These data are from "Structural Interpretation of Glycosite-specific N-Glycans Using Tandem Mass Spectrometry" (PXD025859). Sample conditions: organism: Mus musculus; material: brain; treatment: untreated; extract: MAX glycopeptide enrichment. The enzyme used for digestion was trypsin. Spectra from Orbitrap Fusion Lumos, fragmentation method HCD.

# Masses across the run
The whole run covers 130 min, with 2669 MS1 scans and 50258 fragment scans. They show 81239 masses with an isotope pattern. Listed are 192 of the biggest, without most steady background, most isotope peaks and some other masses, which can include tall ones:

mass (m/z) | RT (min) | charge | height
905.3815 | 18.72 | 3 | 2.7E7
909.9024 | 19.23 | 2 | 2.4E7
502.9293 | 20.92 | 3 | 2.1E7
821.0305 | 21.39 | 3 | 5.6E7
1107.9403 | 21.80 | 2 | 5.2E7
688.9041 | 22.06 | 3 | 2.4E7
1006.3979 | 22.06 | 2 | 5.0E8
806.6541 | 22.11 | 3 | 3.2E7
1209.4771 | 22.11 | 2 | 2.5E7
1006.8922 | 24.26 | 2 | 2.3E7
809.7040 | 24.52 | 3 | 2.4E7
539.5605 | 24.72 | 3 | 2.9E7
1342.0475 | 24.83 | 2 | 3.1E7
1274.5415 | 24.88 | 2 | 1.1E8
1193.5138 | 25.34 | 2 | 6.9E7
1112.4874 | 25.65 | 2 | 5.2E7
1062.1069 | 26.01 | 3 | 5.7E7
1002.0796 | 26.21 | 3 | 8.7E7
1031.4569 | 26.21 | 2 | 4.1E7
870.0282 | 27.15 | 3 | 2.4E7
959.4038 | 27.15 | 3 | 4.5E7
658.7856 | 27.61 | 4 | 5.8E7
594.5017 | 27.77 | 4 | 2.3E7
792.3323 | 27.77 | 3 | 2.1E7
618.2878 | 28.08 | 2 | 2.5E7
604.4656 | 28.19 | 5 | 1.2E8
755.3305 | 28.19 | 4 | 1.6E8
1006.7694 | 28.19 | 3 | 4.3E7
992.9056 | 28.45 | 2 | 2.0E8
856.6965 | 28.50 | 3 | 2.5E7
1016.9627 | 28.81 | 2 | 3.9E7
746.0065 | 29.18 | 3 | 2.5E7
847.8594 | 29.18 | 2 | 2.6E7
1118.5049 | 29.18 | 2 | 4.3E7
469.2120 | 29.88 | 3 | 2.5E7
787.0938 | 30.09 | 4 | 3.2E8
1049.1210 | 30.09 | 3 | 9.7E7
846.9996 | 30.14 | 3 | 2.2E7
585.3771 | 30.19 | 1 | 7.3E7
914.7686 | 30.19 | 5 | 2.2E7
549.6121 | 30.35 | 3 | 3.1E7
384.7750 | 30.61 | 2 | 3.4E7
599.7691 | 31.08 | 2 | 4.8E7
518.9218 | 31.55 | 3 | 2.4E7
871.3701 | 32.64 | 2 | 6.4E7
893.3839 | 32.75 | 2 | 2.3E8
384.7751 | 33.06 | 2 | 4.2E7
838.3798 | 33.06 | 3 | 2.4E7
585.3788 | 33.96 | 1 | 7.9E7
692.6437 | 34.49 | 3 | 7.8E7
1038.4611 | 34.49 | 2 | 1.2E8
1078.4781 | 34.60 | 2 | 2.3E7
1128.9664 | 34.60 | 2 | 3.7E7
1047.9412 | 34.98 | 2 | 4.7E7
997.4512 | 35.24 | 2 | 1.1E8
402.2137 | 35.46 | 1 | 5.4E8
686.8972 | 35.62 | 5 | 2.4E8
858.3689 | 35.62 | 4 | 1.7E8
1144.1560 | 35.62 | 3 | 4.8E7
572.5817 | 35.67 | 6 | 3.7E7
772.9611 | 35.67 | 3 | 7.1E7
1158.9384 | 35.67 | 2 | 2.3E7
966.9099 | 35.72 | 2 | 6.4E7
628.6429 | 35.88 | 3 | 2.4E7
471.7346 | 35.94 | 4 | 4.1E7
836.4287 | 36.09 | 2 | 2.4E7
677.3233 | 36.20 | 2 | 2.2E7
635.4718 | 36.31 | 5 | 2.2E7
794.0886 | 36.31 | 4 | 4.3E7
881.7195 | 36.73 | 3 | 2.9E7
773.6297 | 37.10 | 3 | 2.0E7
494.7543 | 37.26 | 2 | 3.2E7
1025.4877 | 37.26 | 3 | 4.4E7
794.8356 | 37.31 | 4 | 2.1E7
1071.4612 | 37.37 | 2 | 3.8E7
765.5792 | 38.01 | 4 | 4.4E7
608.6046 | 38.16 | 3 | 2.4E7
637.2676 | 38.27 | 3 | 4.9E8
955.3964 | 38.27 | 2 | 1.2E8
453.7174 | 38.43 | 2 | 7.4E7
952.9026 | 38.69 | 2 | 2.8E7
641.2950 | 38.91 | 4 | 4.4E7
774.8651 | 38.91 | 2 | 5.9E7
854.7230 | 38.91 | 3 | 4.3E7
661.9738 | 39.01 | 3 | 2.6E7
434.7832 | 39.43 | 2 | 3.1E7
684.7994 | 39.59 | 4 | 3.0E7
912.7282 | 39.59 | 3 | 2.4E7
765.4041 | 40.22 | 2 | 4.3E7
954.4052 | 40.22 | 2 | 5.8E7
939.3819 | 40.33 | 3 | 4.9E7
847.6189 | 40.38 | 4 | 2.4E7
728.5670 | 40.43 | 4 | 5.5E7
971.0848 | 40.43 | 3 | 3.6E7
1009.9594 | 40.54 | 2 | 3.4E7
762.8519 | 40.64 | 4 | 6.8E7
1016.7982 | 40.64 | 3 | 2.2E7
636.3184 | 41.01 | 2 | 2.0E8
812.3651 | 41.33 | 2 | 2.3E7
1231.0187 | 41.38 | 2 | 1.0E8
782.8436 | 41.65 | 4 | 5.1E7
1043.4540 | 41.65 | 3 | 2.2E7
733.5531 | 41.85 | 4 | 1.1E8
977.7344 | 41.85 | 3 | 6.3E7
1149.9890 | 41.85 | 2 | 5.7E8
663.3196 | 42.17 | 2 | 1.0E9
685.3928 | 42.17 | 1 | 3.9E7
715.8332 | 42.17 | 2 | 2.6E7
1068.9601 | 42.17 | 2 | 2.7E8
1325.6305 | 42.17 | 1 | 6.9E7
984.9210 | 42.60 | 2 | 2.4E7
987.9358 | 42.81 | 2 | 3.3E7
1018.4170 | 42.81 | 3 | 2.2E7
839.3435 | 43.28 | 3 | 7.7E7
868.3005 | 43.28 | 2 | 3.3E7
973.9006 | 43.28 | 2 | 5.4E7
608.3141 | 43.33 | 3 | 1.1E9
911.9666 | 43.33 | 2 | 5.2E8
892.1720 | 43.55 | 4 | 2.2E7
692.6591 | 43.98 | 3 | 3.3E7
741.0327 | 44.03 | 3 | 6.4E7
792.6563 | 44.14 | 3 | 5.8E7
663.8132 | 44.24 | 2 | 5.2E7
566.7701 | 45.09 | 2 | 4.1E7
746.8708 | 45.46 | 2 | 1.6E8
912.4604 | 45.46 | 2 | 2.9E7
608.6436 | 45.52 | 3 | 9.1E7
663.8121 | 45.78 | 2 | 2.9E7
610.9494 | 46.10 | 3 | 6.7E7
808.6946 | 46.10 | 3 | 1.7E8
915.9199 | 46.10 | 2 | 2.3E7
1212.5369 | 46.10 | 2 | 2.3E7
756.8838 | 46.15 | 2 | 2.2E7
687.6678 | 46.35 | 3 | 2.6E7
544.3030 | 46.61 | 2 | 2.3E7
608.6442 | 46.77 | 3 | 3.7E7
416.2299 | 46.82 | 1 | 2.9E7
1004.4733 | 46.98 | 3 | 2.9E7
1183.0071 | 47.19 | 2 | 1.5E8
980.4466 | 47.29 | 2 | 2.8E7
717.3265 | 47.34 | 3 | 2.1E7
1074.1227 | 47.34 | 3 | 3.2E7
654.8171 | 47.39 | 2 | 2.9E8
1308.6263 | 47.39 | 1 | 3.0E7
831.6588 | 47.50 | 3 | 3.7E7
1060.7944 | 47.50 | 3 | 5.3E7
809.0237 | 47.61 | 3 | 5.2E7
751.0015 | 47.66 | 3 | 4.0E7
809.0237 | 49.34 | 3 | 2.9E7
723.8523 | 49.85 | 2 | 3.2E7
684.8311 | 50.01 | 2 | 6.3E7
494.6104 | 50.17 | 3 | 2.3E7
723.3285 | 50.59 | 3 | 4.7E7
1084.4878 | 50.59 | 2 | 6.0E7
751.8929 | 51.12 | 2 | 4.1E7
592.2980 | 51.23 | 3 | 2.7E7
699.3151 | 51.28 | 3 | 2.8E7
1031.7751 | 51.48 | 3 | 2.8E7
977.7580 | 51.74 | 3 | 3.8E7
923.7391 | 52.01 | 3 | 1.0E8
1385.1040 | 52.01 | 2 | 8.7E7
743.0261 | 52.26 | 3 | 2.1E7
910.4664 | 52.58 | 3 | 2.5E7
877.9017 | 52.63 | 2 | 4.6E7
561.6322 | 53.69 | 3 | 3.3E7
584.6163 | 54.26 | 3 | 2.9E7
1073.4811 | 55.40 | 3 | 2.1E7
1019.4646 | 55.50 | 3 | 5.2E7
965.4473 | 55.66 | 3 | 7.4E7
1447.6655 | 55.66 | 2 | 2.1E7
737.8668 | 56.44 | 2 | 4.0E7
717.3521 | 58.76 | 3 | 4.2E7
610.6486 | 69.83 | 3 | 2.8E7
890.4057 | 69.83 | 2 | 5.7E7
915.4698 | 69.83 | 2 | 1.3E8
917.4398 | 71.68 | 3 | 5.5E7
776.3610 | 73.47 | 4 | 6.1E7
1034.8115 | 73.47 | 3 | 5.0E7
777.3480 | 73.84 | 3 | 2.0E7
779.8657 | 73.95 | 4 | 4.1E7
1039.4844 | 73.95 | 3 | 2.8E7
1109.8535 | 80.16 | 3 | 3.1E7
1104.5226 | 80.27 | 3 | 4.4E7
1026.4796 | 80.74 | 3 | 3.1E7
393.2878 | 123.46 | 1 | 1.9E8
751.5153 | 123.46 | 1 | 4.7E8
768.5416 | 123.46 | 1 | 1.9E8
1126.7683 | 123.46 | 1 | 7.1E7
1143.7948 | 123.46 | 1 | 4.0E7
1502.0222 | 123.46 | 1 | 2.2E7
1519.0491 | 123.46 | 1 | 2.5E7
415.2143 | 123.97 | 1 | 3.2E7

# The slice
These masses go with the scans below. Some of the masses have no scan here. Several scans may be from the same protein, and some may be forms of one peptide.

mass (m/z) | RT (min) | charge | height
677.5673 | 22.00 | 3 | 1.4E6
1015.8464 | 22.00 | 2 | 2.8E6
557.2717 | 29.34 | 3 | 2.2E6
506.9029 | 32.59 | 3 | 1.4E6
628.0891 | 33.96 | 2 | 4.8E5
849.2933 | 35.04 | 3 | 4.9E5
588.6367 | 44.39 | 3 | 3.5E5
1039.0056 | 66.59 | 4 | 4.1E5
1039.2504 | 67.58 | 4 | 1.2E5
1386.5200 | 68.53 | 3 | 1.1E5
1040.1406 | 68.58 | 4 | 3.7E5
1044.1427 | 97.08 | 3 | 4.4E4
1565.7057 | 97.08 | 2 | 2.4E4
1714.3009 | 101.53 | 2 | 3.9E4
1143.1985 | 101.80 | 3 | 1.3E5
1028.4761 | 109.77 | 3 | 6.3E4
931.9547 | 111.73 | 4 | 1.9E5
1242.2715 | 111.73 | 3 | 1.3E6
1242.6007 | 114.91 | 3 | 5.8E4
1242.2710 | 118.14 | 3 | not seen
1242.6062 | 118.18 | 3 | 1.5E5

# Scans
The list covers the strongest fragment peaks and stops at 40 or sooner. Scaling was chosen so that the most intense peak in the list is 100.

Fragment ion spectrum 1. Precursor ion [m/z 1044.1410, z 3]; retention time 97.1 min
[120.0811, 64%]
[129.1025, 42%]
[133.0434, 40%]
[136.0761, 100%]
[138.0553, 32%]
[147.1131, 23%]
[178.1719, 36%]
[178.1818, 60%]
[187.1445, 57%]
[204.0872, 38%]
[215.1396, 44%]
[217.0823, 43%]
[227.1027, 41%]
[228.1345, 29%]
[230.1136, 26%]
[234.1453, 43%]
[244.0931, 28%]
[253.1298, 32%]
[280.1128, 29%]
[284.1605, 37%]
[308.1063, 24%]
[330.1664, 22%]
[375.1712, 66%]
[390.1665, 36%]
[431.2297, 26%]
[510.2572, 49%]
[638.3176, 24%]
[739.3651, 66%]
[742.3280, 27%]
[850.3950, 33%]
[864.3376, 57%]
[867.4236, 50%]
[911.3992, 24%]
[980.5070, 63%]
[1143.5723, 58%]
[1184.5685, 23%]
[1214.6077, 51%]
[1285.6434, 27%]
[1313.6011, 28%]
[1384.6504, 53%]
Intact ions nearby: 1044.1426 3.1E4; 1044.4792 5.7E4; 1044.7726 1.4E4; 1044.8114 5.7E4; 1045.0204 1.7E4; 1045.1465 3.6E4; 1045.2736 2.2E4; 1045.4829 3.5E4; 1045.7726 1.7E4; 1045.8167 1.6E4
Assignment: TIC(+57.02)FPEYPGSNTYEDAAAYIQTQFESK
Reliability: 0.99
Peak annotations:
[120.0811, 64%] (imm. F)
[129.1025, 42%] (y1-H2O)
[133.0434, 40%] (imm. C(cam))
[136.0761, 100%] (imm. Y)
[138.0553, 32%] (none)
[147.1131, 23%] (y1)
[178.1719, 36%] (none)
[178.1818, 60%] (none)
[187.1445, 57%] (a2)
[204.0872, 38%] (none)
[215.1396, 44%] (b2)
[217.0823, 43%] (ES internal)
[227.1027, 41%] (PE internal)
[228.1345, 29%] (none)
[230.1136, 26%] (QT internal)
[234.1453, 43%] (y2)
[244.0931, 28%] (none)
[253.1298, 32%] (none)
[280.1128, 29%] (C(+57.02)F-CO internal)
[284.1605, 37%] (none)
[308.1063, 24%] (C(+57.02)F internal)
[330.1664, 22%] (none)
[375.1712, 66%] (b3)
[390.1665, 36%] (PEY internal)
[431.2297, 26%] (none)
[510.2572, 49%] (y4)
[638.3176, 24%] (y5)
[739.3651, 66%] (y6)
[742.3280, 27%] (none)
[850.3950, 33%] (y7-NH3)
[864.3376, 57%] (none)
[867.4236, 50%] (y7)
[911.3992, 24%] (b7)
[980.5070, 63%] (y8)
[1143.5723, 58%] (y9)
[1184.5685, 23%] (none)
[1214.6077, 51%] (y10)
[1285.6434, 27%] (y11)
[1313.6011, 28%] (none)
[1384.6504, 53%] (none)

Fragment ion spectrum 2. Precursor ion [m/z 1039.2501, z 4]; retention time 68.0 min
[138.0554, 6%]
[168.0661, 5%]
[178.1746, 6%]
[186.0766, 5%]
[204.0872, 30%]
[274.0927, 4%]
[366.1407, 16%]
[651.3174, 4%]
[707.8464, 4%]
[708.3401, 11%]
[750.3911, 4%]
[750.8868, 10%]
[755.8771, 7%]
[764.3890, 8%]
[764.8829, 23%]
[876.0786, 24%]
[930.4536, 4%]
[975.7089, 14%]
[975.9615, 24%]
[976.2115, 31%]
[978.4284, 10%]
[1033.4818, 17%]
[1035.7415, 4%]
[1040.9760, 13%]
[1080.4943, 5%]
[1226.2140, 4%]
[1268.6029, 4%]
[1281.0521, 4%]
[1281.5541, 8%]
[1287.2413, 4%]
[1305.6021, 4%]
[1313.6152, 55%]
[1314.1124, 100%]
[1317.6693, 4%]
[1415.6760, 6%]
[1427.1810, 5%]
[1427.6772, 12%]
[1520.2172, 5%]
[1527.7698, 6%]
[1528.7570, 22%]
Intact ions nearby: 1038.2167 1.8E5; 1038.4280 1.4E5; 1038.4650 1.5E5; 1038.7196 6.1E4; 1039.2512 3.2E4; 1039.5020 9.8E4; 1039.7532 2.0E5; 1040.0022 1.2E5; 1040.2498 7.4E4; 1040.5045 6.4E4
Assignment: VKEEN(+0.98)SEISVNAGGIPEQIQSLSVHDSQAQPNANEDYR
Reliability: 0.35
Runners-up: VKEENSEISVN(+0.98)AGGIPEQIQSLSVHDSQAQPNANEDYR (confidence 0.20); something unlisted (confidence 0.45)
The doubt is over which residue is modified.
Peak annotations, assuming the first:
[138.0554, 6%] (none)
[168.0661, 5%] (none)
[178.1746, 6%] (none)
[186.0766, 5%] (none)
[204.0872, 30%] (none)
[274.0927, 4%] (none)
[366.1407, 16%] (none)
[651.3174, 4%] (b12 2+)
[707.8464, 4%] (none)
[708.3401, 11%] (b14 2+)
[750.3911, 4%] (none)
[750.8868, 10%] (none)
[755.8771, 7%] (b15-H2O 2+)
[764.3890, 8%] (none)
[764.8829, 23%] (b15 2+)
[876.0786, 24%] (y23 3+)
[930.4536, 4%] (b8)
[975.7089, 14%] (none)
[975.9615, 24%] (none)
[976.2115, 31%] (none)
[978.4284, 10%] (y8)
[1033.4818, 17%] (none)
[1035.7415, 4%] (none)
[1040.9760, 13%] (none)
[1080.4943, 5%] (none)
[1226.2140, 4%] (none)
[1268.6029, 4%] (none)
[1281.0521, 4%] (none)
[1281.5541, 8%] (none)
[1287.2413, 4%] (none)
[1305.6021, 4%] (none)
[1313.6152, 55%] (y23 2+)
[1314.1124, 100%] (y23 2+ isotope)
[1317.6693, 4%] (none)
[1415.6760, 6%] (b14)
[1427.1810, 5%] (y26 2+)
[1427.6772, 12%] (y26 2+ isotope)
[1520.2172, 5%] (none)
[1527.7698, 6%] (none)
[1528.7570, 22%] (b15)

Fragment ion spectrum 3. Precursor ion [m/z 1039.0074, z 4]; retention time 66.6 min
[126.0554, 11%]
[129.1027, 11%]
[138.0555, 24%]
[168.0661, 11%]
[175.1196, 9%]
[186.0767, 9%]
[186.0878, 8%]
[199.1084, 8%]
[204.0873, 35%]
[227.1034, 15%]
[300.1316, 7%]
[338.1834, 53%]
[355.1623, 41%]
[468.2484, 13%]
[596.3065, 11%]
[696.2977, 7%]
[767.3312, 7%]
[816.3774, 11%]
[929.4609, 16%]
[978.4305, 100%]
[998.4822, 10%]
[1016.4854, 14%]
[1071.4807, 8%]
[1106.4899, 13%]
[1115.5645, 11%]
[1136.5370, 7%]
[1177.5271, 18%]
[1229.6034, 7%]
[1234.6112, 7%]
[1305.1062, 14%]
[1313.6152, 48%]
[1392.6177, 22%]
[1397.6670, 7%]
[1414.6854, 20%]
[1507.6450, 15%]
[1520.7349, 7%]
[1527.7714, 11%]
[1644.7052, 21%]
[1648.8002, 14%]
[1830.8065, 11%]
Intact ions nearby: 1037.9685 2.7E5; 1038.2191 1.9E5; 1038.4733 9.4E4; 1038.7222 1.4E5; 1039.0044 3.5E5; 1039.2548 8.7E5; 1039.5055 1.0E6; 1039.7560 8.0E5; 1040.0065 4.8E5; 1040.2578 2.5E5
Assignment: VKEENSEISVNAGGIPEQIQSLSVHDSQAQPNANEDYR
Reliability: 0.99
Peak annotations:
[126.0554, 11%] (none)
[129.1027, 11%] (none)
[138.0555, 24%] (none)
[168.0661, 11%] (none)
[175.1196, 9%] (y1)
[186.0767, 9%] (none)
[186.0878, 8%] (NA internal)
[199.1084, 8%] (PE-CO internal)
[204.0873, 35%] (none)
[227.1034, 15%] (PE internal)
[300.1316, 7%] (NAN internal)
[338.1834, 53%] (y2)
[355.1623, 41%] (PEQ internal)
[468.2484, 13%] (b4-H2O)
[596.3065, 11%] (PEQIQ internal)
[696.2977, 7%] (y5)
[767.3312, 7%] (y6)
[816.3774, 11%] (b7)
[929.4609, 16%] (b8)
[978.4305, 100%] (y8)
[998.4822, 10%] (b9-H2O)
[1016.4854, 14%] (b9)
[1071.4807, 8%] (y19-NH3 2+)
[1106.4899, 13%] (y9)
[1115.5645, 11%] (b10)
[1136.5370, 7%] (y20 2+)
[1177.5271, 18%] (y10)
[1229.6034, 7%] (b11)
[1234.6112, 7%] (none)
[1305.1062, 14%] (y23-NH3 2+)
[1313.6152, 48%] (y23 2+)
[1392.6177, 22%] (y12)
[1397.6670, 7%] (b14-NH3)
[1414.6854, 20%] (b14)
[1507.6450, 15%] (y13)
[1520.7349, 7%] (none)
[1527.7714, 11%] (b15)
[1644.7052, 21%] (y14)
[1648.8002, 14%] (none)
[1830.8065, 11%] (y16)

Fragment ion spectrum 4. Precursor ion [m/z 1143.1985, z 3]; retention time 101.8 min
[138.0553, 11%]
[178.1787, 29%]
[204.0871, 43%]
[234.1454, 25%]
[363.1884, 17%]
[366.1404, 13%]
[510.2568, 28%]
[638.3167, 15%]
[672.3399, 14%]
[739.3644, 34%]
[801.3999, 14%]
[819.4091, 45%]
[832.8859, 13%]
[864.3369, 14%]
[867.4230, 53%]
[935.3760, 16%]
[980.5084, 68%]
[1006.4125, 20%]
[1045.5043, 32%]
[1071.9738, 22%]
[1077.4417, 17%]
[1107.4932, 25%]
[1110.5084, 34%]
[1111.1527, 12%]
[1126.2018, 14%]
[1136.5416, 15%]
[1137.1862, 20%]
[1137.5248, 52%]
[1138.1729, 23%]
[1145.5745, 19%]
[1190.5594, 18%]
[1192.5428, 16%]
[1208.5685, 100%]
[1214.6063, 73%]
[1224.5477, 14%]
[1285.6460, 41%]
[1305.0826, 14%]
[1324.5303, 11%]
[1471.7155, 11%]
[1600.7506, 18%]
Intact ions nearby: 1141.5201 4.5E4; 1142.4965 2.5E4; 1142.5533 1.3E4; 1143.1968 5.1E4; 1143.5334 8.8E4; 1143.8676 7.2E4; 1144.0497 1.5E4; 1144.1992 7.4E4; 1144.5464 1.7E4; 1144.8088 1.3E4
Against scan 1, the neutral mass is about 297.17 Da heavier. The peaks in common include scan 1's y2, y4, y5, y6, y7, y8, y10 and y11. Moved by the same mass: that scan's b3 to 672.3399 (b6 here), b7 to 1208.5685 (b10 here).
Assignment: SPLTIC(+57.02)FPEYPGSNTYEDAAAYIQTQFESK
Reliability: 0.98
Peak annotations:
[138.0553, 11%] (none)
[178.1787, 29%] (none)
[204.0871, 43%] (none)
[234.1454, 25%] (y2)
[363.1884, 17%] (y3)
[366.1404, 13%] (none)
[510.2568, 28%] (y4)
[638.3167, 15%] (y5)
[672.3399, 14%] (b6)
[739.3644, 34%] (y6)
[801.3999, 14%] (b7-H2O)
[819.4091, 45%] (b7)
[832.8859, 13%] (none)
[864.3369, 14%] (none)
[867.4230, 53%] (y7)
[935.3760, 16%] (none)
[980.5084, 68%] (y8)
[1006.4125, 20%] (none)
[1045.5043, 32%] (b9)
[1071.9738, 22%] (none)
[1077.4417, 17%] (none)
[1107.4932, 25%] (none)
[1110.5084, 34%] (y20 2+)
[1111.1527, 12%] (none)
[1126.2018, 14%] (none)
[1136.5416, 15%] (none)
[1137.1862, 20%] (precursor-H2O 3+)
[1137.5248, 52%] (precursor-NH3 3+)
[1138.1729, 23%] (none)
[1145.5745, 19%] (none)
[1190.5594, 18%] (b10-H2O)
[1192.5428, 16%] (none)
[1208.5685, 100%] (b10)
[1214.6063, 73%] (y10)
[1224.5477, 14%] (none)
[1285.6460, 41%] (y11)
[1305.0826, 14%] (y23 2+)
[1324.5303, 11%] (none)
[1471.7155, 11%] (y13)
[1600.7506, 18%] (y14)

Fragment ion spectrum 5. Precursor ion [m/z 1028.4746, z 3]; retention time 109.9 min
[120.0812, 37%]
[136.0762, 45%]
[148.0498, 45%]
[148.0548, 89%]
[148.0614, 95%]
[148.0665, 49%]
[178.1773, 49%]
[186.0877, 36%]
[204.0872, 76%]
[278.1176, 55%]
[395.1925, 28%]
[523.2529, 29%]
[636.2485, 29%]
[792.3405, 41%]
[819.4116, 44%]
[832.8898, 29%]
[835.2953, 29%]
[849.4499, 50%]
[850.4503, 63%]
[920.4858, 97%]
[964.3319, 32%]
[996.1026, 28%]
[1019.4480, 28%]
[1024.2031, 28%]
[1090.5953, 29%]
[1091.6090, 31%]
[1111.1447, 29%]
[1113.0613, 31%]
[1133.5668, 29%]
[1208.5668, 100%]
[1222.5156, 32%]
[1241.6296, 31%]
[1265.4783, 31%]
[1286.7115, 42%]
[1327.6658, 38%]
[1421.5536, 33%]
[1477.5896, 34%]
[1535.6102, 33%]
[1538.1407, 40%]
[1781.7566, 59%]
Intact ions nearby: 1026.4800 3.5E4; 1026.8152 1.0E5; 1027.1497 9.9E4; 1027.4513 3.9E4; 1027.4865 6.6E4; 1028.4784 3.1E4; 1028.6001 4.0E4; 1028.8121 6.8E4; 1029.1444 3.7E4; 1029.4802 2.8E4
Compared with scan 4, this peptide measures about 344.17 Da lighter. The peaks in common include that scan's b7 and b10. Moved by the same mass: that scan's y6 to 395.1925 (y3 here), y7 to 523.2529 (y4 here).
Assignment: SPLTIC(+57.02)FPEYPGSNTYEDAAAYIQTQF
Reliability: 0.60
Runners-up: something unlisted (confidence 0.40)
Peak annotations:
[120.0812, 37%] (imm. F)
[136.0762, 45%] (imm. Y)
[148.0498, 45%] (none)
[148.0548, 89%] (none)
[148.0614, 95%] (none)
[148.0665, 49%] (none)
[178.1773, 49%] (none)
[186.0877, 36%] (none)
[204.0872, 76%] (none)
[278.1176, 55%] (none)
[395.1925, 28%] (y3)
[523.2529, 29%] (y4)
[636.2485, 29%] (none)
[792.3405, 41%] (none)
[819.4116, 44%] (b7)
[832.8898, 29%] (none)
[835.2953, 29%] (none)
[849.4499, 50%] (none)
[850.4503, 63%] (none)
[920.4858, 97%] (none)
[964.3319, 32%] (none)
[996.1026, 28%] (none)
[1019.4480, 28%] (none)
[1024.2031, 28%] (none)
[1090.5953, 29%] (none)
[1091.6090, 31%] (none)
[1111.1447, 29%] (none)
[1113.0613, 31%] (none)
[1133.5668, 29%] (none)
[1208.5668, 100%] (b10)
[1222.5156, 32%] (none)
[1241.6296, 31%] (none)
[1265.4783, 31%] (none)
[1286.7115, 42%] (none)
[1327.6658, 38%] (none)
[1421.5536, 33%] (none)
[1477.5896, 34%] (none)
[1535.6102, 33%] (none)
[1538.1407, 40%] (none)
[1781.7566, 59%] (none)

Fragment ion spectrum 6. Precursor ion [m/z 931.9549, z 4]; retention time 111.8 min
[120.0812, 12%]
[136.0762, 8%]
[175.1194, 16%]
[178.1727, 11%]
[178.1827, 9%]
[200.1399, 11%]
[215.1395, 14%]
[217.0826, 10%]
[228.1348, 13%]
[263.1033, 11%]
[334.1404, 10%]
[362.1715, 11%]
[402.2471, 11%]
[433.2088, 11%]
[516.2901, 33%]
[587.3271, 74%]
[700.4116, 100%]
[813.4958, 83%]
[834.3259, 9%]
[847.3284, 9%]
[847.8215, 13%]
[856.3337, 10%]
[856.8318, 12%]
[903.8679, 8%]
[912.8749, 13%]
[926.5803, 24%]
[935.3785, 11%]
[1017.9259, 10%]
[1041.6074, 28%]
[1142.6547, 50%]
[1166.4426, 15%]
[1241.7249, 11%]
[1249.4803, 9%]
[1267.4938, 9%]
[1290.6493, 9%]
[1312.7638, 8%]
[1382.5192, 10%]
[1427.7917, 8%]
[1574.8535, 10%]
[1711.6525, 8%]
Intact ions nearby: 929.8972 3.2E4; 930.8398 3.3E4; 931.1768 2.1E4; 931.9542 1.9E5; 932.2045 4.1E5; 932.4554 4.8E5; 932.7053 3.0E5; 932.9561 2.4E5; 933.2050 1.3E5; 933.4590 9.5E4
Assignment: EIYC(+57.02)HMTC(+57.02)ATDTNNIQVVFDAVTDIIIANNLR
Reliability: 0.99
Peak annotations:
[120.0812, 12%] (imm. F)
[136.0762, 8%] (imm. Y)
[175.1194, 16%] (y1)
[178.1727, 11%] (none)
[178.1827, 9%] (none)
[200.1399, 11%] (NI-CO internal)
[215.1395, 14%] (a2)
[217.0826, 10%] (TD internal)
[228.1348, 13%] (NI internal)
[263.1033, 11%] (FD internal)
[334.1404, 10%] (FDA internal)
[362.1715, 11%] (VFD internal)
[402.2471, 11%] (y3)
[433.2088, 11%] (VFDA internal)
[516.2901, 33%] (y4)
[587.3271, 74%] (y5)
[700.4116, 100%] (y6)
[813.4958, 83%] (y7)
[834.3259, 9%] (b6)
[847.3284, 9%] (b14-H2O 2+)
[847.8215, 13%] (b14-NH3 2+)
[856.3337, 10%] (b14 2+)
[856.8318, 12%] (b14 2+ isotope)
[903.8679, 8%] (b15-H2O 2+)
[912.8749, 13%] (b15 2+)
[926.5803, 24%] (y8)
[935.3785, 11%] (b7)
[1017.9259, 10%] (b17-NH3 2+)
[1041.6074, 28%] (y9)
[1142.6547, 50%] (y10)
[1166.4426, 15%] (b9)
[1241.7249, 11%] (y11)
[1249.4803, 9%] (b10-H2O)
[1267.4938, 9%] (b10)
[1290.6493, 9%] (none)
[1312.7638, 8%] (y12)
[1382.5192, 10%] (b11)
[1427.7917, 8%] (y13)
[1574.8535, 10%] (y14)
[1711.6525, 8%] (b14)

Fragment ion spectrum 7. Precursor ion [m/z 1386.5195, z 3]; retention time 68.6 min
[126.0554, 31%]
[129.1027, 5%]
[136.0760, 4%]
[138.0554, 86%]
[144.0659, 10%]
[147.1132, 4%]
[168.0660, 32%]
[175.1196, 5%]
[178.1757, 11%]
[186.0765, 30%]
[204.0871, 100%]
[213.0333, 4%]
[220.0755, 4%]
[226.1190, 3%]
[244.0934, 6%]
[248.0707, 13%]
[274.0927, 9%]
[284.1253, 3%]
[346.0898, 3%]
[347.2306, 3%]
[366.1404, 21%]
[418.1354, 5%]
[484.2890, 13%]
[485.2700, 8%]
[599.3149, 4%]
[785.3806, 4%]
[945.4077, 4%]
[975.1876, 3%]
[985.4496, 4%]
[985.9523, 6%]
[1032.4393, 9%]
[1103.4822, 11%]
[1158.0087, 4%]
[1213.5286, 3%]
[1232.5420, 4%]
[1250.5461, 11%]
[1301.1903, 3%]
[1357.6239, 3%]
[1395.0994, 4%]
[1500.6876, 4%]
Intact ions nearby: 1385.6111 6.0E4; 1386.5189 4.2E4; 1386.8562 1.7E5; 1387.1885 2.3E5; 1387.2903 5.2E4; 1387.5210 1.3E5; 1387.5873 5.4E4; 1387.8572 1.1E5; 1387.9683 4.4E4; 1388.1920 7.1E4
Assignment: SC(+57.02)SDDDDDDDDDDTEQSEEGPEWLHFASC(+57.02)GEDHTVK
Reliability: 0.90
Peak annotations:
[126.0554, 31%] (none)
[129.1027, 5%] (y1-H2O)
[136.0760, 4%] (none)
[138.0554, 86%] (none)
[144.0659, 10%] (none)
[147.1132, 4%] (y1)
[168.0660, 32%] (none)
[175.1196, 5%] (none)
[178.1757, 11%] (none)
[186.0765, 30%] (none)
[204.0871, 100%] (none)
[213.0333, 4%] (none)
[220.0755, 4%] (a2)
[226.1190, 3%] (none)
[244.0934, 6%] (none)
[248.0707, 13%] (b2)
[274.0927, 9%] (none)
[284.1253, 3%] (none)
[346.0898, 3%] (none)
[347.2306, 3%] (y3)
[366.1404, 21%] (none)
[418.1354, 5%] (none)
[484.2890, 13%] (y4)
[485.2700, 8%] (none)
[599.3149, 4%] (y5)
[785.3806, 4%] (y7)
[945.4077, 4%] (y8)
[975.1876, 3%] (none)
[985.4496, 4%] (y17 2+)
[985.9523, 6%] (y17 2+ isotope)
[1032.4393, 9%] (y9)
[1103.4822, 11%] (y10)
[1158.0087, 4%] (y20 2+)
[1213.5286, 3%] (y21-NH3 2+)
[1232.5420, 4%] (y11-H2O)
[1250.5461, 11%] (y11)
[1301.1903, 3%] (none)
[1357.6239, 3%] (none)
[1395.0994, 4%] (none)
[1500.6876, 4%] (y13)

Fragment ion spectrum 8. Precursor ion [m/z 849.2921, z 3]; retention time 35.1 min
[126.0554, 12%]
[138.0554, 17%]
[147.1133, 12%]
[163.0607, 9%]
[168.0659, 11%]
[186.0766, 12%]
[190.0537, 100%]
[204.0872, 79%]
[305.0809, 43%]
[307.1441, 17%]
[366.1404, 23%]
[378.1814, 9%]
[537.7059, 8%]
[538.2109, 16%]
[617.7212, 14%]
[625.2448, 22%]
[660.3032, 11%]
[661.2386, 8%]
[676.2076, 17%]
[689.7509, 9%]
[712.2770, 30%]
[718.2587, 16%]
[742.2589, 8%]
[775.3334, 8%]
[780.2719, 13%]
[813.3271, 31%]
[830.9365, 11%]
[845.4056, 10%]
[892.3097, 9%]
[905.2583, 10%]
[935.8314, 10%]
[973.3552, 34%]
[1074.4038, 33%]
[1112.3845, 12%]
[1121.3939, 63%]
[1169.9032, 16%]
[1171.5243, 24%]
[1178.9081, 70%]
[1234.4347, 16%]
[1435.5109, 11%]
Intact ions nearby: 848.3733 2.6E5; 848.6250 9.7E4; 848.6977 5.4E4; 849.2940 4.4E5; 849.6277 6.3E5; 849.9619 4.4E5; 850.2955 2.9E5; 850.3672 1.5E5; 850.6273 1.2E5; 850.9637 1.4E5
Assignment: (+42.01)-M(+15.99)DPNC(+57.02)SC(+57.02)STGGSC(+57.02)TC(+57.02)TSSC(+57.02)AC(+57.02)K
Reliability: 0.99
Peak annotations:
[126.0554, 12%] (none)
[138.0554, 17%] (none)
[147.1133, 12%] (y1)
[163.0607, 9%] (none)
[168.0659, 11%] (none)
[186.0766, 12%] (none)
[190.0537, 100%] (b1)
[204.0872, 79%] (none)
[305.0809, 43%] (b2)
[307.1441, 17%] (y2)
[366.1404, 23%] (none)
[378.1814, 9%] (y3)
[537.7059, 8%] (y9 2+)
[538.2109, 16%] (y4)
[617.7212, 14%] (y10 2+)
[625.2448, 22%] (y5)
[660.3032, 11%] (none)
[661.2386, 8%] (y11 2+)
[676.2076, 17%] (b5)
[689.7509, 9%] (y12 2+)
[712.2770, 30%] (y6)
[718.2587, 16%] (y13 2+)
[742.2589, 8%] (none)
[775.3334, 8%] (none)
[780.2719, 13%] (none)
[813.3271, 31%] (y7)
[830.9365, 11%] (none)
[845.4056, 10%] (none)
[892.3097, 9%] (y16 2+)
[905.2583, 10%] (b7-H2O)
[935.8314, 10%] (y17 2+)
[973.3552, 34%] (y8)
[1074.4038, 33%] (y9)
[1112.3845, 12%] (y20-H2O 2+)
[1121.3939, 63%] (y20 2+)
[1169.9032, 16%] (y21-H2O 2+)
[1171.5243, 24%] (none)
[1178.9081, 70%] (y21 2+)
[1234.4347, 16%] (y10)
[1435.5109, 11%] (y13)

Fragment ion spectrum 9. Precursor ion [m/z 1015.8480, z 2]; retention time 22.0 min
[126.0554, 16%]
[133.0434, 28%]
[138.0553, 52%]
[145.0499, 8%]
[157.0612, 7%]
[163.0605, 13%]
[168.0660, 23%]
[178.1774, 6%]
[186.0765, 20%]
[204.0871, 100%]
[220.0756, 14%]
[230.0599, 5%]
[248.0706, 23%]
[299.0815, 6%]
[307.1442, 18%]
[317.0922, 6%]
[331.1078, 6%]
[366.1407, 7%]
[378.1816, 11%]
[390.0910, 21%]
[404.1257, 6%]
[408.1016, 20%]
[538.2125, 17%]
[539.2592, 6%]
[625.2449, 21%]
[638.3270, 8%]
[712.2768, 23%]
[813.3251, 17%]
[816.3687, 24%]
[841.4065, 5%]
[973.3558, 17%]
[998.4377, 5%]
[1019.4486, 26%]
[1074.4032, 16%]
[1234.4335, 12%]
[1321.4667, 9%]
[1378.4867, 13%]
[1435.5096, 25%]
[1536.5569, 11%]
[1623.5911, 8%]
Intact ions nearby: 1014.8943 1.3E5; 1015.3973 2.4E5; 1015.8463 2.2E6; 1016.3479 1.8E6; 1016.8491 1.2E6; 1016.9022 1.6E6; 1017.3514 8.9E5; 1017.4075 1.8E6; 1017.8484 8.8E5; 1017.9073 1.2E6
Relative to scan 8, the neutral mass is about 515.17 Da lighter. The peaks in common include that scan's y4, y5, y6, y7, y8, y9, y10 and y13.
Assignment: C(+57.02)SC(+57.02)STGGSC(+57.02)TC(+57.02)TSSC(+57.02)AC(+57.02)K
Reliability: 0.99
Peak annotations:
[126.0554, 16%] (none)
[133.0434, 28%] (a1)
[138.0553, 52%] (none)
[145.0499, 8%] (none)
[157.0612, 7%] (none)
[163.0605, 13%] (none)
[168.0660, 23%] (none)
[178.1774, 6%] (none)
[186.0765, 20%] (none)
[204.0871, 100%] (none)
[220.0756, 14%] (a2)
[230.0599, 5%] (b2-H2O)
[248.0706, 23%] (b2)
[299.0815, 6%] (none)
[307.1442, 18%] (y2)
[317.0922, 6%] (none)
[331.1078, 6%] (none)
[366.1407, 7%] (none)
[378.1816, 11%] (y3)
[390.0910, 21%] (b3-H2O)
[404.1257, 6%] (none)
[408.1016, 20%] (b3)
[538.2125, 17%] (y4)
[539.2592, 6%] (none)
[625.2449, 21%] (y5)
[638.3270, 8%] (none)
[712.2768, 23%] (y6)
[813.3251, 17%] (y7)
[816.3687, 24%] (none)
[841.4065, 5%] (none)
[973.3558, 17%] (y8)
[998.4377, 5%] (none)
[1019.4486, 26%] (none)
[1074.4032, 16%] (y9)
[1234.4335, 12%] (y10)
[1321.4667, 9%] (y11)
[1378.4867, 13%] (y12)
[1435.5096, 25%] (y13)
[1536.5569, 11%] (y14)
[1623.5911, 8%] (y15)

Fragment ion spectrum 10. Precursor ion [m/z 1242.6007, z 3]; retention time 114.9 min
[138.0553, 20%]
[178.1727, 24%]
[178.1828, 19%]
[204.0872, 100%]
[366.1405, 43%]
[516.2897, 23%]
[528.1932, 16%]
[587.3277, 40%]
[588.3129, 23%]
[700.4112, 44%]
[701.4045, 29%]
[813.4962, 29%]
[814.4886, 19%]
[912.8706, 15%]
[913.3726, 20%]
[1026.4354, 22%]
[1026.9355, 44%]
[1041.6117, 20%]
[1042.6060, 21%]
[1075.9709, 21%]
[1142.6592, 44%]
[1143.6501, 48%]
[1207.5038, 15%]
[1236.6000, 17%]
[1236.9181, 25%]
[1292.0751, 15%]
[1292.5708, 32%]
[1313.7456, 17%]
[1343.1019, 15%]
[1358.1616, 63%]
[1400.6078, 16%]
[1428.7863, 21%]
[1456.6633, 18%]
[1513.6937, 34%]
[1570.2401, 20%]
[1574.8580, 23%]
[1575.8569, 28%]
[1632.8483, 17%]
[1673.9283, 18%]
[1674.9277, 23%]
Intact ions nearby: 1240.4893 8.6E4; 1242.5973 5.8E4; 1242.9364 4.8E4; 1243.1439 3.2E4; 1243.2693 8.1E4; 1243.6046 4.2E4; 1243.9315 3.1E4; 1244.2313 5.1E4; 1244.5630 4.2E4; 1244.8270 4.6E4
Assignment: no reliable match

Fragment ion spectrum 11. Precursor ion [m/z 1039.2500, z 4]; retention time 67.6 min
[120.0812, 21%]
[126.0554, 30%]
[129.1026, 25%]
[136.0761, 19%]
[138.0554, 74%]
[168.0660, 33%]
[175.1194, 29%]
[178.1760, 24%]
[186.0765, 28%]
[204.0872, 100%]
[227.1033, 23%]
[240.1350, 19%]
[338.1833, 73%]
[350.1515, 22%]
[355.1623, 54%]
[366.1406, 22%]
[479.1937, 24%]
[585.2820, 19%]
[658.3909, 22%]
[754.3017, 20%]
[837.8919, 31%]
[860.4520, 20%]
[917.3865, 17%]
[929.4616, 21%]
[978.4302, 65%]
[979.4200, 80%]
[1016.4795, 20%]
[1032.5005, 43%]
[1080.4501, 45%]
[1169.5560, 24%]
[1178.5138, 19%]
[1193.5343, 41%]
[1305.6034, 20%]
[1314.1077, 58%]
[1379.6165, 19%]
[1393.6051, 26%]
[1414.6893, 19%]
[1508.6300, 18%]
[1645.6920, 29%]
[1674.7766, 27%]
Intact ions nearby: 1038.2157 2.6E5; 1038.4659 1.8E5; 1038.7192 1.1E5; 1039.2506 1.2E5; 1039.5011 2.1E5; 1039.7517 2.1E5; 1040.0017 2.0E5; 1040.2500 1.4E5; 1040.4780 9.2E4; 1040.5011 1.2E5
Assignment: VKEENSEISVNAGGIPEQIQSLSVHDSQAQ(+0.98)PNANEDYR
Reliability: 0.35
Runners-up: VKEENSEISVNAGGIPEQIQSLSVHDSQAQPNAN(+0.98)EDYR (confidence 0.25); VKEENSEISVNAGGIPEQIQSLSVHDSQAQPN(+0.98)ANEDYR (confidence 0.20); something unlisted (confidence 0.20)
The doubt is over which residue is modified.
Peak annotations, assuming the first:
[120.0812, 21%] (none)
[126.0554, 30%] (none)
[129.1026, 25%] (none)
[136.0761, 19%] (imm. Y)
[138.0554, 74%] (none)
[168.0660, 33%] (none)
[175.1194, 29%] (y1)
[178.1760, 24%] (none)
[186.0765, 28%] (none)
[204.0872, 100%] (none)
[227.1033, 23%] (none)
[240.1350, 19%] (none)
[338.1833, 73%] (y2)
[350.1515, 22%] (none)
[355.1623, 54%] (PEQ internal)
[366.1406, 22%] (none)
[479.1937, 24%] (none)
[585.2820, 19%] (none)
[658.3909, 22%] (none)
[754.3017, 20%] (none)
[837.8919, 31%] (none)
[860.4520, 20%] (none)
[917.3865, 17%] (none)
[929.4616, 21%] (b8)
[978.4302, 65%] (y8)
[979.4200, 80%] (none)
[1016.4795, 20%] (none)
[1032.5005, 43%] (none)
[1080.4501, 45%] (none)
[1169.5560, 24%] (none)
[1178.5138, 19%] (y10)
[1193.5343, 41%] (none)
[1305.6034, 20%] (y23-NH3 2+)
[1314.1077, 58%] (y23 2+)
[1379.6165, 19%] (none)
[1393.6051, 26%] (y12)
[1414.6893, 19%] (b14)
[1508.6300, 18%] (y13)
[1645.6920, 29%] (y14)
[1674.7766, 27%] (none)

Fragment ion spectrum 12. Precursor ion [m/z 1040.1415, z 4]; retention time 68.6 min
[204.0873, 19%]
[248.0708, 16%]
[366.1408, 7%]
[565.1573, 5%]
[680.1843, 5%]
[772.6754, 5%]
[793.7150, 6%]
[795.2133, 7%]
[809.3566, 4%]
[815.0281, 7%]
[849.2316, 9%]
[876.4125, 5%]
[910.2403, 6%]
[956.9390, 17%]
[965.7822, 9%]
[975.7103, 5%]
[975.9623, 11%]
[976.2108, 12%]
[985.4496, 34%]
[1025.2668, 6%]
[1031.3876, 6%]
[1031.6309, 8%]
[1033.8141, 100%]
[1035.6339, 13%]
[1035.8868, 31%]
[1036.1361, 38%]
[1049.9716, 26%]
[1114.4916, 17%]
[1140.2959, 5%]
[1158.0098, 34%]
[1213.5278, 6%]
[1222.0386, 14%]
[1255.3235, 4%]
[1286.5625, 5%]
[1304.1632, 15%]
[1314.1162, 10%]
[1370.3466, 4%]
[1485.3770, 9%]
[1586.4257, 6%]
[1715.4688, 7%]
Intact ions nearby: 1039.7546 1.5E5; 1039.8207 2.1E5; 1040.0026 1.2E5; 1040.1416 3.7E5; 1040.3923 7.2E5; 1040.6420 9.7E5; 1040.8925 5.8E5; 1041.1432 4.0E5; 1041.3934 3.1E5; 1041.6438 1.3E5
The same neutral mass as scan 7, at another charge and at about the same time. Shared peaks include scan 7's b2, y17 2+ and y20 2+.
Assignment: SC(+57.02)SDDDDDDDDDDTEQSEEGPEWLHFASC(+57.02)GEDHTVK
Reliability: 0.90
Peak annotations:
[204.0873, 19%] (none)
[248.0708, 16%] (b2)
[366.1408, 7%] (none)
[565.1573, 5%] (b5)
[680.1843, 5%] (b6)
[772.6754, 5%] (none)
[793.7150, 6%] (none)
[795.2133, 7%] (b7)
[809.3566, 4%] (none)
[815.0281, 7%] (y21 3+)
[849.2316, 9%] (none)
[876.4125, 5%] (none)
[910.2403, 6%] (b8)
[956.9390, 17%] (y16 2+)
[965.7822, 9%] (none)
[975.7103, 5%] (none)
[975.9623, 11%] (none)
[976.2108, 12%] (none)
[985.4496, 34%] (y17 2+)
[1025.2668, 6%] (b9)
[1031.3876, 6%] (none)
[1031.6309, 8%] (none)
[1033.8141, 100%] (none)
[1035.6339, 13%] (precursor-H2O 4+)
[1035.8868, 31%] (precursor-NH3 4+)
[1036.1361, 38%] (precursor-NH3 4+ isotope)
[1049.9716, 26%] (y18 2+)
[1114.4916, 17%] (y19 2+)
[1140.2959, 5%] (b10)
[1158.0098, 34%] (y20 2+)
[1213.5278, 6%] (y21-NH3 2+)
[1222.0386, 14%] (y21 2+)
[1255.3235, 4%] (b11)
[1286.5625, 5%] (y22 2+)
[1304.1632, 15%] (y34 3+)
[1314.1162, 10%] (none)
[1370.3466, 4%] (b12)
[1485.3770, 9%] (b13)
[1586.4257, 6%] (b14)
[1715.4688, 7%] (b15)

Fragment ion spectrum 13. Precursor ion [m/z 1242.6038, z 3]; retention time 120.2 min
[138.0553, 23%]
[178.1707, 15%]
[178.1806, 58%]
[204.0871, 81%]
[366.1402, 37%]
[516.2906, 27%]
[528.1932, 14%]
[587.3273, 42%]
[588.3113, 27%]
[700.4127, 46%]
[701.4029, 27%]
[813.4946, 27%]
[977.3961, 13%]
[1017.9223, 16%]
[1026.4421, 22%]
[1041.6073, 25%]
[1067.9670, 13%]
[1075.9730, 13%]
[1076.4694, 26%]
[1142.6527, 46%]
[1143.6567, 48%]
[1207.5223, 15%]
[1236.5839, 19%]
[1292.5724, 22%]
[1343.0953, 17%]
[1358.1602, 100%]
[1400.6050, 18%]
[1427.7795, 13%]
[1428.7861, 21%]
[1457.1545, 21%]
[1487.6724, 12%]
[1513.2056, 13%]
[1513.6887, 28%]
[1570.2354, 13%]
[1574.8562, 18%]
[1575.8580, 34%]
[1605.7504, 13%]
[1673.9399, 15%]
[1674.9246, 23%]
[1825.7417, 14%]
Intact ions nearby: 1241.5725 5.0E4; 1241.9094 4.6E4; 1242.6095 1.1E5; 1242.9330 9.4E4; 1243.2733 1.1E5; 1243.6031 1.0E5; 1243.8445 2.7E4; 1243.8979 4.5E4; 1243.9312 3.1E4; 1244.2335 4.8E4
Assignment: EIYC(+57.02)HMTC(+57.02)ATDTN(+0.98)NIQVVFDAVTDIIIANNLR
Reliability: 0.30
Runners-up: EIYC(+57.02)HMTC(+57.02)ATDTNN(+0.98)IQVVFDAVTDIIIANNLR (confidence 0.25); EIYC(+57.02)HMTC(+57.02)ATDTNNIQVVFDAVTDIIIANNLR picked at isotope +1 (confidence 0.15); EIYC(+57.02)HMTC(+57.02)ATDTNNIQ(+0.98)VVFDAVTDIIIANNLR (confidence 0.10); something unlisted (confidence 0.20)
Peak annotations, assuming the first:
[138.0553, 23%] (none)
[178.1707, 15%] (none)
[178.1806, 58%] (none)
[204.0871, 81%] (none)
[366.1402, 37%] (none)
[516.2906, 27%] (y4)
[528.1932, 14%] (none)
[587.3273, 42%] (y5)
[588.3113, 27%] (none)
[700.4127, 46%] (y6)
[701.4029, 27%] (none)
[813.4946, 27%] (y7)
[977.3961, 13%] (b16 2+)
[1017.9223, 16%] (b17-H2O 2+)
[1026.4421, 22%] (none)
[1041.6073, 25%] (y9)
[1067.9670, 13%] (b18-NH3 2+)
[1075.9730, 13%] (none)
[1076.4694, 26%] (b18 2+)
[1142.6527, 46%] (y10)
[1143.6567, 48%] (y10 isotope)
[1207.5223, 15%] (b20 2+)
[1236.5839, 19%] (precursor-H2O 3+)
[1292.5724, 22%] (b22 2+)
[1343.0953, 17%] (b23 2+)
[1358.1602, 100%] (none)
[1400.6050, 18%] (b24 2+)
[1427.7795, 13%] (y13)
[1428.7861, 21%] (y13 isotope)
[1457.1545, 21%] (b25 2+)
[1487.6724, 12%] (none)
[1513.2056, 13%] (none)
[1513.6887, 28%] (b26 2+)
[1570.2354, 13%] (b27 2+)
[1574.8562, 18%] (y14)
[1575.8580, 34%] (y14 isotope)
[1605.7504, 13%] (b28 2+)
[1673.9399, 15%] (y15)
[1674.9246, 23%] (none)
[1825.7417, 14%] (b15)

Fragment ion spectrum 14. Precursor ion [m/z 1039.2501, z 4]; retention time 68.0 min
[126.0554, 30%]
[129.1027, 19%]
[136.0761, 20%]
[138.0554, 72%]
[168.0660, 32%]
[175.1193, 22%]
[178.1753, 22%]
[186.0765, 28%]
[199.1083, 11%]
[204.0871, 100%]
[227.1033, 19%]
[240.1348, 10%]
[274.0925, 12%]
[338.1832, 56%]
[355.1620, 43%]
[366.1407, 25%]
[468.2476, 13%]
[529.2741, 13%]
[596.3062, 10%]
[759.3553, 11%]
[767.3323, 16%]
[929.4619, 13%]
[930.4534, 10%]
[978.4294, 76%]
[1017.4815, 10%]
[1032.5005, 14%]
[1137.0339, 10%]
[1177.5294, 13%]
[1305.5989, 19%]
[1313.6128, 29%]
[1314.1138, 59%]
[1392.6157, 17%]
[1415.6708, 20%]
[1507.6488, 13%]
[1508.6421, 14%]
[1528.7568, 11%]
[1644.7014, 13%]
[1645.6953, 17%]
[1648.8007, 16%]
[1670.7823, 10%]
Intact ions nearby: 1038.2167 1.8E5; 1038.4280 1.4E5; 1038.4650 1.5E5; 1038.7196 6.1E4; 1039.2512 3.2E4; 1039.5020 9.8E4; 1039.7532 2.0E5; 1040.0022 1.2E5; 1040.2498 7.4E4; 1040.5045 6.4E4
Relative to scan 3, this peptide measures about 0.97 Da heavier. Recurring here: that scan's y2, y6, y8, y10, y12, y13, y14 and y23 2+. Shifted by that mass: scan 3's b14 to 1415.6708, b15 to 1528.7568.
Assignment: VKEEN(+0.98)SEISVNAGGIPEQIQSLSVHDSQAQPNANEDYR
Reliability: 0.55
Runners-up: VKEENSEISVN(+0.98)AGGIPEQIQSLSVHDSQAQPNANEDYR (confidence 0.20); something unlisted (confidence 0.25)
The doubt is over which residue is modified.
Peak annotations, assuming the first:
[126.0554, 30%] (none)
[129.1027, 19%] (none)
[136.0761, 20%] (imm. Y)
[138.0554, 72%] (none)
[168.0660, 32%] (none)
[175.1193, 22%] (y1)
[178.1753, 22%] (none)
[186.0765, 28%] (none)
[199.1083, 11%] (none)
[204.0871, 100%] (none)
[227.1033, 19%] (none)
[240.1348, 10%] (none)
[274.0925, 12%] (none)
[338.1832, 56%] (y2)
[355.1620, 43%] (PEQ internal)
[366.1407, 25%] (none)
[468.2476, 13%] (b4-H2O)
[529.2741, 13%] (none)
[596.3062, 10%] (PEQIQ internal)
[759.3553, 11%] (none)
[767.3323, 16%] (y6)
[929.4619, 13%] (none)
[930.4534, 10%] (b8)
[978.4294, 76%] (y8)
[1017.4815, 10%] (b9)
[1032.5005, 14%] (none)
[1137.0339, 10%] (none)
[1177.5294, 13%] (y10)
[1305.5989, 19%] (y11)
[1313.6128, 29%] (y23 2+)
[1314.1138, 59%] (y23 2+ isotope)
[1392.6157, 17%] (y12)
[1415.6708, 20%] (b14)
[1507.6488, 13%] (y13)
[1508.6421, 14%] (y13 isotope)
[1528.7568, 11%] (b15)
[1644.7014, 13%] (y14)
[1645.6953, 17%] (y14 isotope)
[1648.8007, 16%] (none)
[1670.7823, 10%] (none)

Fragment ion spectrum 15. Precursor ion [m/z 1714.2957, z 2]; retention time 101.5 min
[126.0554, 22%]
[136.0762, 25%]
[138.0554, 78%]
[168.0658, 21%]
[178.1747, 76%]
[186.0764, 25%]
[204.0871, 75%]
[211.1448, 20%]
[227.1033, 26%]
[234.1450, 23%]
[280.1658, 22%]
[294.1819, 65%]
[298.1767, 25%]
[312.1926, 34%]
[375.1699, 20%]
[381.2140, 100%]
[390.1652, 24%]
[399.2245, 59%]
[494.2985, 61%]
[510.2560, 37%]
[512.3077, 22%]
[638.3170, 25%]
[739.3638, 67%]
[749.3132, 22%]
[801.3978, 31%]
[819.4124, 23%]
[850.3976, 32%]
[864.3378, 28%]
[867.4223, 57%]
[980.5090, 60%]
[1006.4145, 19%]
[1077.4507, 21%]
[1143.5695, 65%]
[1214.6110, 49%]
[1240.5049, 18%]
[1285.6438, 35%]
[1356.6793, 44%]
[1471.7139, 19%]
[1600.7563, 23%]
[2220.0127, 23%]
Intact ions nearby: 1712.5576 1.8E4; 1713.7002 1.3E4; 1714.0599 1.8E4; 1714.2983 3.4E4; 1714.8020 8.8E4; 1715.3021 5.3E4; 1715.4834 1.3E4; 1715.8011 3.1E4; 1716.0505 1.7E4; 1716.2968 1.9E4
The same neutral mass as scan 4, at another charge and at about the same time. Shared peaks include that scan's y5, y6, y7, y8, y10, y11, y13 and y14.
Assignment: SPLTIC(+57.02)FPEYPGSNTYEDAAAYIQTQFESK
Reliability: 0.99
Peak annotations:
[126.0554, 22%] (none)
[136.0762, 25%] (imm. Y)
[138.0554, 78%] (none)
[168.0658, 21%] (none)
[178.1747, 76%] (none)
[186.0764, 25%] (none)
[204.0871, 75%] (none)
[211.1448, 20%] (PL internal)
[227.1033, 26%] (PE internal)
[234.1450, 23%] (y2)
[280.1658, 22%] (b3-H2O)
[294.1819, 65%] (PLT-H2O internal)
[298.1767, 25%] (b3)
[312.1926, 34%] (PLT internal)
[375.1699, 20%] (TIC(+57.02) internal)
[381.2140, 100%] (b4-H2O)
[390.1652, 24%] (PEY internal)
[399.2245, 59%] (b4)
[494.2985, 61%] (b5-H2O)
[510.2560, 37%] (y4)
[512.3077, 22%] (b5)
[638.3170, 25%] (y5)
[739.3638, 67%] (y6)
[749.3132, 22%] (none)
[801.3978, 31%] (b7-H2O)
[819.4124, 23%] (b7)
[850.3976, 32%] (y7-NH3)
[864.3378, 28%] (none)
[867.4223, 57%] (y7)
[980.5090, 60%] (y8)
[1006.4145, 19%] (none)
[1077.4507, 21%] (none)
[1143.5695, 65%] (y9)
[1214.6110, 49%] (y10)
[1240.5049, 18%] (none)
[1285.6438, 35%] (y11)
[1356.6793, 44%] (y12)
[1471.7139, 19%] (y13)
[1600.7563, 23%] (y14)
[2220.0127, 23%] (y20)

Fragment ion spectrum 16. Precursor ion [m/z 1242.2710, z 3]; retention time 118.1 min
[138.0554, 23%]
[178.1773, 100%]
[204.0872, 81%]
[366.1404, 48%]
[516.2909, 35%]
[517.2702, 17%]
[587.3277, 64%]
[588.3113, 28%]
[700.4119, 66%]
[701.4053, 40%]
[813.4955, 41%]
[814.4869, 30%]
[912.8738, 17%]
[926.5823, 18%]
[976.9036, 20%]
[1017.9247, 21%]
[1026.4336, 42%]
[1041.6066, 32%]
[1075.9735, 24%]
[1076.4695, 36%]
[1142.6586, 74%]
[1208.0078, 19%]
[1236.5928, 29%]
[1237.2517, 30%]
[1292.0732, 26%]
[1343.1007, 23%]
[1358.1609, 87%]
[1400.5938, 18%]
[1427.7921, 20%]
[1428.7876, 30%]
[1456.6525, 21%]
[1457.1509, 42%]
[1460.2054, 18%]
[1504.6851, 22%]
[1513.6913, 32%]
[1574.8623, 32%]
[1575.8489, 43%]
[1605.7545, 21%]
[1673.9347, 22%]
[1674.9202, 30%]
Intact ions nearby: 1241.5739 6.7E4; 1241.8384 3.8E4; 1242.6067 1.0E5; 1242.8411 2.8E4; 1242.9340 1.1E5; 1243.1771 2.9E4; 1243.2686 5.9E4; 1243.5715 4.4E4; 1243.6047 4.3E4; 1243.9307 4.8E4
The same neutral mass as scan 6, in a different charge state, but 6 min later. Shared peaks include scan 6's y5, y6, y7, y8, y9, y10, y13 and y14.
Assignment: EIYC(+57.02)HMTC(+57.02)ATDTNNIQVVFDAVTDIIIANNLR
Reliability: 0.90
Peak annotations:
[138.0554, 23%] (none)
[178.1773, 100%] (none)
[204.0872, 81%] (none)
[366.1404, 48%] (none)
[516.2909, 35%] (y4)
[517.2702, 17%] (none)
[587.3277, 64%] (y5)
[588.3113, 28%] (none)
[700.4119, 66%] (y6)
[701.4053, 40%] (none)
[813.4955, 41%] (y7)
[814.4869, 30%] (none)
[912.8738, 17%] (b15 2+)
[926.5823, 18%] (y8)
[976.9036, 20%] (b16 2+)
[1017.9247, 21%] (b17-NH3 2+)
[1026.4336, 42%] (b17 2+)
[1041.6066, 32%] (y9)
[1075.9735, 24%] (b18 2+)
[1076.4695, 36%] (b18 2+ isotope)
[1142.6586, 74%] (y10)
[1208.0078, 19%] (none)
[1236.5928, 29%] (precursor-NH3 3+)
[1237.2517, 30%] (none)
[1292.0732, 26%] (b22 2+)
[1343.1007, 23%] (none)
[1358.1609, 87%] (none)
[1400.5938, 18%] (none)
[1427.7921, 20%] (y13)
[1428.7876, 30%] (y13 isotope)
[1456.6525, 21%] (b25 2+)
[1457.1509, 42%] (b25 2+ isotope)
[1460.2054, 18%] (none)
[1504.6851, 22%] (b26-NH3 2+)
[1513.6913, 32%] (none)
[1574.8623, 32%] (y14)
[1575.8489, 43%] (none)
[1605.7545, 21%] (none)
[1673.9347, 22%] (y15)
[1674.9202, 30%] (none)

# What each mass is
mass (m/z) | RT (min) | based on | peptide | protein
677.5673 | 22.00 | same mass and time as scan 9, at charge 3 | C(+57.02)SC(+57.02)STGGSC(+57.02)TC(+57.02)TSSC(+57.02)AC(+57.02)K | Mt1
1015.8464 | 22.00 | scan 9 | C(+57.02)SC(+57.02)STGGSC(+57.02)TC(+57.02)TSSC(+57.02)AC(+57.02)K | Mt1
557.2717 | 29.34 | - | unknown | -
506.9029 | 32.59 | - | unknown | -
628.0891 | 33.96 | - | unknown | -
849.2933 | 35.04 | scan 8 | (+42.01)-M(+15.99)DPNC(+57.02)SC(+57.02)STGGSC(+57.02)TC(+57.02)TSSC(+57.02)AC(+57.02)K | Mt1
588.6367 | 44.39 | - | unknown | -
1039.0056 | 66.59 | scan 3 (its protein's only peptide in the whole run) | VKEENSEISVNAGGIPEQIQSLSVHDSQAQPNANEDYR | Stk39 (rests on one peptide)
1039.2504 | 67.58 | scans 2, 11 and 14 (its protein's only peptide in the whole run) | VKEEN(+0.98)SEISVNAGGIPEQIQSLSVHDSQAQPNANEDYR (uncertain) | Stk39, if the peptide is right (rests on one peptide)
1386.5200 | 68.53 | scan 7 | SC(+57.02)SDDDDDDDDDDTEQSEEGPEWLHFASC(+57.02)GEDHTVK | Elp2
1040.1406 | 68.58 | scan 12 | SC(+57.02)SDDDDDDDDDDTEQSEEGPEWLHFASC(+57.02)GEDHTVK | Elp2
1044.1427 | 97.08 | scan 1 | TIC(+57.02)FPEYPGSNTYEDAAAYIQTQFESK | Gnao1
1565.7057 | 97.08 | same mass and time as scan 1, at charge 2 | TIC(+57.02)FPEYPGSNTYEDAAAYIQTQFESK | Gnao1
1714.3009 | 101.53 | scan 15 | SPLTIC(+57.02)FPEYPGSNTYEDAAAYIQTQFESK | Gnao1
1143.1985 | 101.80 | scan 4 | SPLTIC(+57.02)FPEYPGSNTYEDAAAYIQTQFESK | Gnao1
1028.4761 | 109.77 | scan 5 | SPLTIC(+57.02)FPEYPGSNTYEDAAAYIQTQF (uncertain) | Gnao1, if the peptide is right
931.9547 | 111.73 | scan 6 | EIYC(+57.02)HMTC(+57.02)ATDTNNIQVVFDAVTDIIIANNLR | Gnao1
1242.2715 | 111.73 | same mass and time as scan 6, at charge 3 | EIYC(+57.02)HMTC(+57.02)ATDTNNIQVVFDAVTDIIIANNLR | Gnao1
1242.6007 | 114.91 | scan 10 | unknown | -
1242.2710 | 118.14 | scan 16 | EIYC(+57.02)HMTC(+57.02)ATDTNNIQVVFDAVTDIIIANNLR | Gnao1
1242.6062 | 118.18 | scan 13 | EIYC(+57.02)HMTC(+57.02)ATDTN(+0.98)NIQVVFDAVTDIIIANNLR (only a guess) | Gnao1, if the peptide is right

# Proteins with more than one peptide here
- Scans 1, 4, 6, 15 and 16: 3 peptides of Guanine nucleotide-binding protein G(o) subunit alpha (Gnao1, P18872). These scans cover residues 282-311 and 318-349 of its 354 residues. Scans 5 and 13 may belong here too.
- Scans 8 and 9: 2 peptides of Metallothionein-1 (Mt1, P02802). These scans cover residues 1-22 of its 61 residues.